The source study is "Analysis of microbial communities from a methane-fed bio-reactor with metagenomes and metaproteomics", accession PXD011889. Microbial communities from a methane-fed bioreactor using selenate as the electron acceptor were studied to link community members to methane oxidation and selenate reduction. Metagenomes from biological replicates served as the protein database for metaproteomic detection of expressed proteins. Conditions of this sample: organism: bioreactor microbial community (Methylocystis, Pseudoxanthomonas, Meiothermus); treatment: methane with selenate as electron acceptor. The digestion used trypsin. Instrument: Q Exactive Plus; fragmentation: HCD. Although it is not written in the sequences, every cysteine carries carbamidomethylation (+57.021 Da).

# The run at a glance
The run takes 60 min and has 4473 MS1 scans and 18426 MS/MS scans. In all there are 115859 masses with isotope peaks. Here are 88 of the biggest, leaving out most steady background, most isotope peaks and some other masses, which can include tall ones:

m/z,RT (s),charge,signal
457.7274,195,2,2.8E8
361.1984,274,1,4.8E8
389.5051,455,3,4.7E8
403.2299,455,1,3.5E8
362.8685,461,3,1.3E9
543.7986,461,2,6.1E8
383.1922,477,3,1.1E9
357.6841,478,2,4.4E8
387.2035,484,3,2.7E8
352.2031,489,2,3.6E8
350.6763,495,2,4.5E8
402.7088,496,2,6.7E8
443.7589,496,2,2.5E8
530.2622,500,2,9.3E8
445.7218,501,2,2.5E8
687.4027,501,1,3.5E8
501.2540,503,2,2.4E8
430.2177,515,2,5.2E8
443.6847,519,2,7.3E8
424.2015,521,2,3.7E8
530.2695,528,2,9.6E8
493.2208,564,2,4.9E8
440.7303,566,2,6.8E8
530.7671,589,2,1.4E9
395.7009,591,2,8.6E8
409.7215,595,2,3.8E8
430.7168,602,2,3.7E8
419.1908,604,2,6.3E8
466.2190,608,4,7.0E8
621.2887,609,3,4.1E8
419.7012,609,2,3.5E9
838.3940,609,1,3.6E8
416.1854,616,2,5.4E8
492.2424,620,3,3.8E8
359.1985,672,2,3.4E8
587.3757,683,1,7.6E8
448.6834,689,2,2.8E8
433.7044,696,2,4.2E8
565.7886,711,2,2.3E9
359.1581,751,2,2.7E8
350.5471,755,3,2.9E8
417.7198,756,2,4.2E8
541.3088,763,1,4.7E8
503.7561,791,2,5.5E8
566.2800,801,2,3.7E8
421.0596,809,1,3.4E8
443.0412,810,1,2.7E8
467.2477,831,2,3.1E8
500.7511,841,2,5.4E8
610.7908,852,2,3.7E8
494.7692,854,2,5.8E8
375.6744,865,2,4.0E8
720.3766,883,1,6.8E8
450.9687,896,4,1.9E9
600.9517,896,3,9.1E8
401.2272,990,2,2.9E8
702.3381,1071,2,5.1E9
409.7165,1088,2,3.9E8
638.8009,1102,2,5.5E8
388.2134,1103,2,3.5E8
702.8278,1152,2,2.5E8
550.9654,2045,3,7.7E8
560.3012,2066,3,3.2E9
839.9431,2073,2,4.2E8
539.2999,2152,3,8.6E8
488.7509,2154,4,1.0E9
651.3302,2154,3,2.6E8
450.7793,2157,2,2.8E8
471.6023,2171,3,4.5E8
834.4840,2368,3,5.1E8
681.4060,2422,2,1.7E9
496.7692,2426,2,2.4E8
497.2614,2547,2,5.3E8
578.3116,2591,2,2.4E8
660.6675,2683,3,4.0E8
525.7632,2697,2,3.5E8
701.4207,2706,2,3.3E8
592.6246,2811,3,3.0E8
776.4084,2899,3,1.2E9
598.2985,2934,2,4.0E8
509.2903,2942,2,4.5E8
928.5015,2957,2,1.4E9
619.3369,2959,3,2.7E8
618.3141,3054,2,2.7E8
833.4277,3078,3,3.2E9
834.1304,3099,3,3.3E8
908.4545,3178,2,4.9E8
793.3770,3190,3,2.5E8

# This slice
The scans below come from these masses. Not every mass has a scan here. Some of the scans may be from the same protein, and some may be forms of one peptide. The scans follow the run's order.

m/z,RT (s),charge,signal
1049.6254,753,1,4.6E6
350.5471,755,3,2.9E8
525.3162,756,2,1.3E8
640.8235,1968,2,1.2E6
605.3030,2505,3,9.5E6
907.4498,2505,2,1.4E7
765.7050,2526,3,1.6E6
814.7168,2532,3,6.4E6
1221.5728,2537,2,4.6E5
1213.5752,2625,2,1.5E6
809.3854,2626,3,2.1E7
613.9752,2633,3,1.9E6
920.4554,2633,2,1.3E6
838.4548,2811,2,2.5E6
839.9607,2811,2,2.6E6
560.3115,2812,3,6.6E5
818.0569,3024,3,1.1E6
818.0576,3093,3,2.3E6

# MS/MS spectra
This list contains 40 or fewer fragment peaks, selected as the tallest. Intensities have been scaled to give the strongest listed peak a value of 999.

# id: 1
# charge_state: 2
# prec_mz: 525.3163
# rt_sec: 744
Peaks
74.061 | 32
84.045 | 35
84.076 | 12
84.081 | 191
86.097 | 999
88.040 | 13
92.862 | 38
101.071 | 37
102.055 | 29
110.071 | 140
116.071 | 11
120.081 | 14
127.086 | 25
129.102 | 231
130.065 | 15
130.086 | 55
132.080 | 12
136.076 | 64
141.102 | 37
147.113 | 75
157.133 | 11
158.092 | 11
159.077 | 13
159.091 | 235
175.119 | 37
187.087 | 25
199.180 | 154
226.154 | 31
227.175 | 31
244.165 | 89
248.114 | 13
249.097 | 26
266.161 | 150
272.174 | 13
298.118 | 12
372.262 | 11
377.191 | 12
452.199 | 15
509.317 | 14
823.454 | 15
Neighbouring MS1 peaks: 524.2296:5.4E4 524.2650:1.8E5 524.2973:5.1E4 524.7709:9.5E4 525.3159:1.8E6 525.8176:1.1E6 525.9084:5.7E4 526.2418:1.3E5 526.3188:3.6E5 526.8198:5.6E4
Peak labels:
y1 +K 147.113
y2 +P 244.165
y3 +K 372.262
y4 +H 509.317
y6 +WQ 823.454
b2 +IL 227.175
y1-H2O 129.102
y1-NH3 130.086
y2-H2O 226.154
a2 199.180
internal-HK 266.161
internal-WQH 452.199
Q-NH3 immonium 84.045
K-NH3 immonium 84.081
L/I immonium 86.097
Q immonium 101.071
H immonium 110.071
W immonium 159.091
Top candidate: ILWQHKPK [0.95]
Protein: PQQ-dependent dehydrogenase, methanol/ethanol family (F7D13_08115, A0ABX6EHT5, Methylocystis rosea)

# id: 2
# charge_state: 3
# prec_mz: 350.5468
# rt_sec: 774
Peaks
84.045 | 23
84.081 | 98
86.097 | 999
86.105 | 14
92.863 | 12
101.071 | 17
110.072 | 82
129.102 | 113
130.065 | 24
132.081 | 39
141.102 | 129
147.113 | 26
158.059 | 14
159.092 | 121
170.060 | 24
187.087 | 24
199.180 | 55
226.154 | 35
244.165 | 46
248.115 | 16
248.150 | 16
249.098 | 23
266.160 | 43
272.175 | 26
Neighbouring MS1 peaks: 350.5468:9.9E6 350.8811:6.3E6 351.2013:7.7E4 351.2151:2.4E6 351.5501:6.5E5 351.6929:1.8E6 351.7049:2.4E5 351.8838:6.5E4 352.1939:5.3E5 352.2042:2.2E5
Peak labels:
y1 +K 147.113
y2 +P 244.165
y1-H2O 129.102
y2-H2O 226.154
a2 199.180
internal-HK 266.160
Q-NH3 immonium 84.045
K-NH3 immonium 84.081
L/I immonium 86.097
Q immonium 101.071
H immonium 110.072
W immonium 159.092
Top candidate: ILWQHKPK [0.80]; alternatively anything else [0.20]
Protein: PQQ-dependent dehydrogenase, methanol/ethanol family (F7D13_08115, A0ABX6EHT5, Methylocystis rosea), if the peptide is right

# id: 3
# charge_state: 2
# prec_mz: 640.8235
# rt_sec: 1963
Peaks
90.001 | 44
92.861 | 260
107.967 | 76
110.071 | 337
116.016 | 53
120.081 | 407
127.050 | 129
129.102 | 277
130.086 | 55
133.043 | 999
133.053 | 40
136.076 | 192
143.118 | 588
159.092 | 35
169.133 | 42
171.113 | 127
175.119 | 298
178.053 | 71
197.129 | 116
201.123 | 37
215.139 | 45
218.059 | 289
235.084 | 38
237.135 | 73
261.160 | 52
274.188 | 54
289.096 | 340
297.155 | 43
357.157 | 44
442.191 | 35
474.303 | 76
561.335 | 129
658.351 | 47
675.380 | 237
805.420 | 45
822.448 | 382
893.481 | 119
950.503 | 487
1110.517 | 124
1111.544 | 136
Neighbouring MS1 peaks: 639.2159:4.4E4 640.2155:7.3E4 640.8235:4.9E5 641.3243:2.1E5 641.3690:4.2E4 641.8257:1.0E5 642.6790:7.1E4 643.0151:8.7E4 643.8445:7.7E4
Peak labels:
y1 +R 175.119
y2 +V 274.188
y4 +SI 474.303
y5 +S 561.335
y6 +N 675.380
y7 +F 822.448
y8 +A 893.481
y9 +G 950.503
b2 +GL 171.113
y6-NH3 658.351
y7-NH3 805.420
a2 143.118
internal-SI 201.123
internal-CG 218.059
internal-CGA 289.096
F immonium 120.081
C(cam) immonium 133.043
Top candidate: GLCGAFNSSIVR [0.99]
Protein: ATP synthase gamma chain (atpG_1, A0A9W6GXA5, Methylocystis echinoides)

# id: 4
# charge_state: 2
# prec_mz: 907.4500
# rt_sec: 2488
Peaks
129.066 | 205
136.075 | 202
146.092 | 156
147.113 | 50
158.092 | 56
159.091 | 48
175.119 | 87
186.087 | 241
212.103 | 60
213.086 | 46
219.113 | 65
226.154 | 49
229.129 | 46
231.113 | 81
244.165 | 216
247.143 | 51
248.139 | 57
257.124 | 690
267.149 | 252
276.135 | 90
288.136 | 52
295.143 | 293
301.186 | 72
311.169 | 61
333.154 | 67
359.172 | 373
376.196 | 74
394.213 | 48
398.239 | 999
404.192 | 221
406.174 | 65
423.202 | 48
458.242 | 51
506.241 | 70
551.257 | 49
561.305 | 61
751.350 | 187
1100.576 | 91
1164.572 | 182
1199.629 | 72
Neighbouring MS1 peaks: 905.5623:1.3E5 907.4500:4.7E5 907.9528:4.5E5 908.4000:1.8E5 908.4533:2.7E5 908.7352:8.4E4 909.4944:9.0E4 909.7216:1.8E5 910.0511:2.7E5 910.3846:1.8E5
Peak labels:
y1 +K 147.113
y2 +P 244.165
y3 +G 301.186
y4 +P 398.239
y5 +Y 561.305
y11 1164.572
b2 +AG 129.066
b3 +Q 257.124
b4 +F 404.192
b5 +F 551.257
y2-H2O 226.154
y11-CH4SO 1100.576
a3 229.129
a4 376.196
internal-GQ-CO 158.092
internal-GQ 186.087
internal-FV 247.143
internal-QF-CO 248.139
internal-FF-CO 267.149
internal-QF 276.135
internal-FF 295.143
internal-GQF 333.154
internal-FFV 394.213
internal-QFF 423.202
Y immonium 136.075
Top candidate: AGQFFVGATLNM[Oxidation]YPGPK [0.99]
Protein: a variant or close relative of PQQ-dependent dehydrogenase, methanol/ethanol family (F7D13_08115, A0ABX6EHT5, Methylocystis rosea)

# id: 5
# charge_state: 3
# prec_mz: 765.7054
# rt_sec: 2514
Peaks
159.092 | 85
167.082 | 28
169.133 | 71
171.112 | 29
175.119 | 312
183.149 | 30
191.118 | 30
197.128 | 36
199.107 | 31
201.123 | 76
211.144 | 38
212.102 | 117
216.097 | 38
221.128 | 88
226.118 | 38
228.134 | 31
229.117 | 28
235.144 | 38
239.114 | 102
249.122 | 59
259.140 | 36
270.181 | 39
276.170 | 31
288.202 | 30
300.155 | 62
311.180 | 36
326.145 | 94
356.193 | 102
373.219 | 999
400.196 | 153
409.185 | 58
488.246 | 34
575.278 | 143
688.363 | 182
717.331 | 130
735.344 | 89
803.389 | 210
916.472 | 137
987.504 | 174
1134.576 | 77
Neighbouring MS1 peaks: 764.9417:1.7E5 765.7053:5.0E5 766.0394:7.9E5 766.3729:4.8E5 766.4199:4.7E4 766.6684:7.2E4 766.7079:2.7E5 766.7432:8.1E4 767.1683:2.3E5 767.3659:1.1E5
Peak labels:
y1 +R 175.119
y2 +T 276.170
y3 +P 373.219
y4 +D 488.246
y5 +S 575.278
y6 +L 688.363
y7 +D 803.389
y8 +L 916.472
y9 +A 987.504
y10 +F 1134.576
b3 +YVH 400.196
b6 +TSF 735.344
y2-NH3 259.140
y3-NH3 356.193
b6-H2O 717.331
a2 235.144
internal-PT-CO 171.112
internal-PT 199.107
internal-LS 201.123
internal-PN 212.102
internal-NT 216.097
internal-TF-CO 221.128
internal-LD 229.117
internal-HT 239.114
internal-TF 249.122
internal-ALD 300.155
internal-HTS 326.145
Top candidate: YVHTSFPNNTFALDLSDPTR [0.99]
Protein: a variant or close relative of PQQ-dependent dehydrogenase, methanol/ethanol family (F7D13_08115, A0ABX6EHT5, Methylocystis rosea)

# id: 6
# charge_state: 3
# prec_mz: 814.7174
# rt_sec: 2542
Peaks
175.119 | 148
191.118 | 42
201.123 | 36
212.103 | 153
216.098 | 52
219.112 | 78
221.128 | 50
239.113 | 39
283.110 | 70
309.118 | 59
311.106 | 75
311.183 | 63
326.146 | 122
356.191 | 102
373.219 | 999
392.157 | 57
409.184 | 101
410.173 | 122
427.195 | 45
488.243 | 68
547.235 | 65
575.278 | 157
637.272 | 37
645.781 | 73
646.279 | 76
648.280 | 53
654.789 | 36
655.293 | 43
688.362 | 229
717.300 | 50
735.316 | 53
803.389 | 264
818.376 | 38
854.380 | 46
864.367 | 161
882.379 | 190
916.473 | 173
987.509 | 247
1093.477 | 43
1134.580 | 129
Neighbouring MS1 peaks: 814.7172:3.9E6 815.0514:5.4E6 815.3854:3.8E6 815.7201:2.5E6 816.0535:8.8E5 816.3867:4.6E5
Compared with scan 5, the neutral mass is about 147.04 Da heavier. Shared peaks include scan 5's y3, y4, y5, y6, y7, y8, y9 and y10. Shifted by that mass: that scan's b3 to 547.235 (b4 here), b6 to 882.379 (b7 here).
Peak labels:
y1 +R 175.119
y3 +PT 373.219
y4 +D 488.243
y5 +S 575.278
y6 +L 688.362
y7 +D 803.389
y8 +L 916.473
y9 +A 987.509
y10 +F 1134.580
b2 +M[Oxidation]Y 311.106
b3 +V 410.173
b4 +H 547.235
b5 +T 648.280
b6 +S 735.316
b7 +F 882.379
b9 +PN 1093.477
b11²⁺ +NT 654.789
y3-NH3 356.191
b6-H2O 717.300
b7-H2O 864.367
b11-H2O²⁺ 645.781
b11-NH3²⁺ 646.279
a2 283.110
a7 854.380
internal-FA-CO 191.118
internal-LS 201.123
internal-PN 212.103
internal-NT 216.098
internal-FA 219.112
internal-HT 239.113
internal-HTS 326.146
internal-PNNT 427.195
b11²⁺ iso1 655.293
Top candidate: M[Oxidation]YVHTSFPNNTFALDLSDPTR [0.99]
Protein: a variant or close relative of PQQ-dependent dehydrogenase, methanol/ethanol family (F7D13_08115, A0ABX6EHT5, Methylocystis rosea)

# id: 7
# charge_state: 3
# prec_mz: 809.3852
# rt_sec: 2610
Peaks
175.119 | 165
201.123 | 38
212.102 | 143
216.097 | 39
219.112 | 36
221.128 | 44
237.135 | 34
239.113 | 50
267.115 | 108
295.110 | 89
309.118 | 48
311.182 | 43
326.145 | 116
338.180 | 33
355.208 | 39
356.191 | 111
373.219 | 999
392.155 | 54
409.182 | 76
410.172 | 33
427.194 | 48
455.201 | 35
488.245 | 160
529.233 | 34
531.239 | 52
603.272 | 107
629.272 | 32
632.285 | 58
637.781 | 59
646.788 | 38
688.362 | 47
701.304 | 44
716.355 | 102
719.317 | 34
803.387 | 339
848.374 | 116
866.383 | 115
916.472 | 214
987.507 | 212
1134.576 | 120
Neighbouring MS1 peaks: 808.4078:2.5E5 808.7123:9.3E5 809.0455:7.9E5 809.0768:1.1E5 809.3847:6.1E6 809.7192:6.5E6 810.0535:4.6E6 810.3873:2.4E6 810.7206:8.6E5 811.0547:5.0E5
Against scan 6, this peptide measures about 16.00 Da lighter. Shared peaks include scan 6's y1, y3, y4, y6, y7, y8, y9 and y10. Shifted by that mass: scan 6's b2 to 295.110, b4 to 531.239, b5 to 632.285, b6 to 719.317, b7 to 866.383.
Peak labels:
y1 +R 175.119
y3 +PT 373.219
y4 +D 488.245
y6 +LS 688.362
y7 +D 803.387
y8 +L 916.472
y9 +A 987.507
y10 +F 1134.576
b2 +MY 295.110
b4 +VH 531.239
b5 +T 632.285
b6 +S 719.317
b7 +F 866.383
b11²⁺ 646.788
y3-H2O 355.208
y3-NH3 356.191
b6-H2O 701.304
b7-H2O 848.374
b11-H2O²⁺ 637.781
a2 267.115
internal-LS 201.123
internal-PN 212.102
internal-NT 216.097
internal-FA 219.112
internal-VH 237.135
internal-HT 239.113
internal-HTS 326.145
internal-VHT 338.180
internal-PNNT 427.194
Top candidate: MYVHTSFPNNTFALDLSDPTR [0.99]
Protein: a variant or close relative of PQQ-dependent dehydrogenase, methanol/ethanol family (F7D13_08115, A0ABX6EHT5, Methylocystis rosea)

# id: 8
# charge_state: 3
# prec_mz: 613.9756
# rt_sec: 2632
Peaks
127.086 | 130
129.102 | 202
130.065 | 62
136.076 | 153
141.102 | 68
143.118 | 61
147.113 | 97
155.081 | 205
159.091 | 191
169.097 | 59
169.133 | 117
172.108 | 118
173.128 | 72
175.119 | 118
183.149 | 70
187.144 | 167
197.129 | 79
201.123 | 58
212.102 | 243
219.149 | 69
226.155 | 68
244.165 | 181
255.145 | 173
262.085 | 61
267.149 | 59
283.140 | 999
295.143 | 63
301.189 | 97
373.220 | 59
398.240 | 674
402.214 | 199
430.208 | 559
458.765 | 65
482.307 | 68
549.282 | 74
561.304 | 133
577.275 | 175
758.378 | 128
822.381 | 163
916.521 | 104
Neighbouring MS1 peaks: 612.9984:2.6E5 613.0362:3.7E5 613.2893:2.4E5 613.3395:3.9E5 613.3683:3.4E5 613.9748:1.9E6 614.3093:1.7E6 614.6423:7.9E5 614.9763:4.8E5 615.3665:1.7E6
Against scan 4, the neutral mass is about 26.02 Da heavier. Recurring here: that scan's y1, y2, y3, y4 and y5. Moved by the same mass: scan 4's b2 to 155.081, b3 to 283.140, b4 to 430.208, b5 to 577.275.
Peak labels:
y1 +K 147.113
y2 +P 244.165
y3 +G 301.189
y4 +P 398.240
y5 +Y 561.304
y7 +NM[Oxidation] 822.381
b2 +[Delta:H(2)C(2)]-AG 155.081
b3 +Q 283.140
b4 +F 430.208
b5 +F 577.275
y1-H2O 129.102
y2-H2O 226.155
y7-CH4SO 758.378
a2 127.086
a3 255.145
a4 402.214
a5 549.282
internal-NM[Oxidation] 262.085
internal-FF-CO 267.149
internal-FF 295.143
Y immonium 136.076
Top candidate: [Delta:H(2)C(2)]-AGQFFVGATLNM[Oxidation]YPGPK [0.90]
Protein: a variant or close relative of PQQ-dependent dehydrogenase, methanol/ethanol family (F7D13_08115, A0ABX6EHT5, Methylocystis rosea)

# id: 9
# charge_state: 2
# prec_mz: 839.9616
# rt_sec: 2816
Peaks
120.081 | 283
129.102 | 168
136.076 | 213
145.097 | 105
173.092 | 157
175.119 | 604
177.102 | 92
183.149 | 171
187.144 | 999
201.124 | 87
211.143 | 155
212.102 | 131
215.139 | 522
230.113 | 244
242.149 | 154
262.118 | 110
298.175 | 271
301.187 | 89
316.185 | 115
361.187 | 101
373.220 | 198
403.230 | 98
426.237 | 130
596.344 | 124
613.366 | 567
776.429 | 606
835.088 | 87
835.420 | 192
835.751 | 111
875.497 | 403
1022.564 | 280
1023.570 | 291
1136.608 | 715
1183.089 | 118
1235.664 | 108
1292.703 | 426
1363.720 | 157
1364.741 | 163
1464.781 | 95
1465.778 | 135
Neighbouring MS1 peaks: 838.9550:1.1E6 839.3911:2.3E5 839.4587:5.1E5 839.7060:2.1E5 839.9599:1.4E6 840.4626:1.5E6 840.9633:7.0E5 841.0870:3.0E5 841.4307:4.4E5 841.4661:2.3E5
Peak labels:
y1 +R 175.119
y3 +VE 403.230
y5 +PI 613.366
y6 +Y 776.429
y7 +V 875.497
y8 +F 1022.564
y9 +N 1136.608
y11 +GV 1292.703
y13 +TA 1464.781
b2 +TL 215.139
b3 +T 316.185
y5-NH3 596.344
b3-H2O 298.175
b5-H2O 426.237
a2 187.144
internal-TA-CO 145.097
internal-TA 173.092
internal-PI-CO 183.149
internal-PI 211.143
internal-TAG-H2O 212.102
internal-TAG 230.113
internal-NF 262.118
internal-VNF 361.187
F immonium 120.081
Y immonium 136.076
y8 iso1 1023.570
y13 iso1 1465.778
Top candidate: TLTAGVNFVYPIVER [0.99]
Protein: Paraslipin (LMG27198_04300, A0A9W6GQY6, Methylocystis echinoides)

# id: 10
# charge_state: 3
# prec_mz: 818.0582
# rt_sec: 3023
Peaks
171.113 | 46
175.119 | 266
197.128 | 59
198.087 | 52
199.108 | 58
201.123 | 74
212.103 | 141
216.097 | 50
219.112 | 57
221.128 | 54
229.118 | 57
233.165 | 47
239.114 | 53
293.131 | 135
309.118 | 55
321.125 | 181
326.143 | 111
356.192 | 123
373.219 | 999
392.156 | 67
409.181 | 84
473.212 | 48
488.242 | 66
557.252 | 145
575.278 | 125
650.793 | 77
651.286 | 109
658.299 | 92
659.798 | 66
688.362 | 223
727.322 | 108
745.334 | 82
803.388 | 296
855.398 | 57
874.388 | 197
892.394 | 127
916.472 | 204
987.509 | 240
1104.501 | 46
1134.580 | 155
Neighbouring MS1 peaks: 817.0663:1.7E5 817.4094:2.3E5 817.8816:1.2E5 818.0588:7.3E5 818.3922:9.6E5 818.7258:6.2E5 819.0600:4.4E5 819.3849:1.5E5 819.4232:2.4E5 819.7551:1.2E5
Relative to scan 7, the neutral mass is about 26.02 Da heavier. Recurring here: scan 7's y1, y3, y4, y6, y7, y8, y9 and y10. Shifted by that mass: that scan's b2 to 321.125, b4 to 557.252, b5 to 658.299, b6 to 745.334, b7 to 892.394.
Peak labels:
y1 +R 175.119
y3 +PT 373.219
y4 +D 488.242
y5 +S 575.278
y6 +L 688.362
y7 +D 803.388
y8 +L 916.472
y9 +A 987.509
y10 +F 1134.580
b2 +[Delta:H(2)C(2)]-MY 321.125
b4 +VH 557.252
b5 +T 658.299
b6 +S 745.334
b7 +F 892.394
b11²⁺ 659.798
y3-NH3 356.192
b6-H2O 727.322
b7-H2O 874.388
b11-H2O²⁺ 650.793
b11-NH3²⁺ 651.286
a2 293.131
internal-PT-CO 171.113
internal-NT-H2O 198.087
internal-PT 199.108
internal-LS 201.123
internal-PN 212.103
internal-NT 216.097
internal-FA 219.112
internal-LD 229.118
internal-HT 239.114
internal-HTS 326.143
internal-HTSF 473.212
Top candidate: [Delta:H(2)C(2)]-MYVHTSFPNNTFALDLSDPTR [0.90]
Protein: a variant or close relative of PQQ-dependent dehydrogenase, methanol/ethanol family (F7D13_08115, A0ABX6EHT5, Methylocystis rosea)

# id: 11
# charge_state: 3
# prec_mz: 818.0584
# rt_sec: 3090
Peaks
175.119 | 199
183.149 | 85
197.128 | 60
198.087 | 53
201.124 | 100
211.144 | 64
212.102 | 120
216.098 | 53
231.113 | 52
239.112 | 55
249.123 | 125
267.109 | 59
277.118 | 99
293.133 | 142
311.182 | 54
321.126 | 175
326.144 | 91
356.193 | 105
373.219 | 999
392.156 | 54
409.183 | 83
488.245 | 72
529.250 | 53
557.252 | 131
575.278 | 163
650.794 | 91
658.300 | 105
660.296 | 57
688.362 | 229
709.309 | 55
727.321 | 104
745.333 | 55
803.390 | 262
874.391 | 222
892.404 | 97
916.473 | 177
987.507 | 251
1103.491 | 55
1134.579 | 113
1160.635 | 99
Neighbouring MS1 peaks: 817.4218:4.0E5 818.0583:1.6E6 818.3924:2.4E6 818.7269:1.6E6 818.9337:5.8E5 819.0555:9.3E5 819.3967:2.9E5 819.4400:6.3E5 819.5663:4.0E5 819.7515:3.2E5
The same precursor as scan 10. Shared peaks include that scan's y3, y4, y5, y6, y7, y8, y9 and y10.
Peak labels:
y1 +R 175.119
y3 +PT 373.219
y4 +D 488.245
y5 +S 575.278
y6 +L 688.362
y7 +D 803.390
y8 +L 916.473
y9 +A 987.507
y10 +F 1134.579
b2 +[Delta:H(2)C(2)]-MY 321.126
b4 +VH 557.252
b5 +T 658.300
b6 +S 745.333
b7 +F 892.404
b9 +PN 1103.491
y3-NH3 356.193
b6-H2O 727.321
b7-H2O 874.391
b11-H2O²⁺ 650.794
a2 293.133
internal-NT-H2O 198.087
internal-LS 201.124
internal-PN 212.102
internal-NT 216.098
internal-TF-H2O 231.113
internal-HT 239.112
internal-TF 249.123
internal-HTS 326.144
Top candidate: [Delta:H(2)C(2)]-MYVHTSFPNNTFALDLSDPTR [0.90]
Protein: a variant or close relative of PQQ-dependent dehydrogenase, methanol/ethanol family (F7D13_08115, A0ABX6EHT5, Methylocystis rosea)

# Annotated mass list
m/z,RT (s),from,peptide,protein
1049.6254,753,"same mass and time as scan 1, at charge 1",ILWQHKPK,"PQQ-dependent dehydrogenase, methanol/ethanol family (A0ABX6EHT5)"
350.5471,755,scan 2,ILWQHKPK (uncertain),"PQQ-dependent dehydrogenase, methanol/ethanol family (A0ABX6EHT5), if the peptide is right"
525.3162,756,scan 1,ILWQHKPK,"PQQ-dependent dehydrogenase, methanol/ethanol family (A0ABX6EHT5)"
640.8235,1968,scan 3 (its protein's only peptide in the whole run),GLCGAFNSSIVR,ATP synthase gamma chain (A0A9W6GXA5) (rests on one peptide)
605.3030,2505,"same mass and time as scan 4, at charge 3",AGQFFVGATLNM[Oxidation]YPGPK,"a variant or close relative of PQQ-dependent dehydrogenase, methanol/ethanol family (A0ABX6EHT5)"
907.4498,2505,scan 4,AGQFFVGATLNM[Oxidation]YPGPK,"a variant or close relative of PQQ-dependent dehydrogenase, methanol/ethanol family (A0ABX6EHT5)"
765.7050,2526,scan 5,YVHTSFPNNTFALDLSDPTR,"a variant or close relative of PQQ-dependent dehydrogenase, methanol/ethanol family (A0ABX6EHT5)"
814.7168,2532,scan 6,M[Oxidation]YVHTSFPNNTFALDLSDPTR,"a variant or close relative of PQQ-dependent dehydrogenase, methanol/ethanol family (A0ABX6EHT5)"
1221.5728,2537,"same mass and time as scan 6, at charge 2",M[Oxidation]YVHTSFPNNTFALDLSDPTR,"a variant or close relative of PQQ-dependent dehydrogenase, methanol/ethanol family (A0ABX6EHT5)"
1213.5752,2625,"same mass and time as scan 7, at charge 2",MYVHTSFPNNTFALDLSDPTR,"a variant or close relative of PQQ-dependent dehydrogenase, methanol/ethanol family (A0ABX6EHT5)"
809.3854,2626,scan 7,MYVHTSFPNNTFALDLSDPTR,"a variant or close relative of PQQ-dependent dehydrogenase, methanol/ethanol family (A0ABX6EHT5)"
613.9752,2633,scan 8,[Delta:H(2)C(2)]-AGQFFVGATLNM[Oxidation]YPGPK,"a variant or close relative of PQQ-dependent dehydrogenase, methanol/ethanol family (A0ABX6EHT5)"
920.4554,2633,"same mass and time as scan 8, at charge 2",[Delta:H(2)C(2)]-AGQFFVGATLNM[Oxidation]YPGPK,"a variant or close relative of PQQ-dependent dehydrogenase, methanol/ethanol family (A0ABX6EHT5)"
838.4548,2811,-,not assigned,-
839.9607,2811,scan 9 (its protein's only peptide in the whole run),TLTAGVNFVYPIVER,Paraslipin (A0A9W6GQY6) (rests on one peptide)
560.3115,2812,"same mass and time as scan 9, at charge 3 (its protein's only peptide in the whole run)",TLTAGVNFVYPIVER,Paraslipin (A0A9W6GQY6) (rests on one peptide)
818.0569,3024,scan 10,[Delta:H(2)C(2)]-MYVHTSFPNNTFALDLSDPTR,"a variant or close relative of PQQ-dependent dehydrogenase, methanol/ethanol family (A0ABX6EHT5)"
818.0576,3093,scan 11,[Delta:H(2)C(2)]-MYVHTSFPNNTFALDLSDPTR,"a variant or close relative of PQQ-dependent dehydrogenase, methanol/ethanol family (A0ABX6EHT5)"

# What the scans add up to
- Scans 1, 4, 5, 6, 7, 8, 10 and 11: 4 peptides of PQQ-dependent dehydrogenase, methanol/ethanol family (F7D13_08115, A0ABX6EHT5, Methylocystis rosea) or of its close relatives. Scan 2 may belong here too.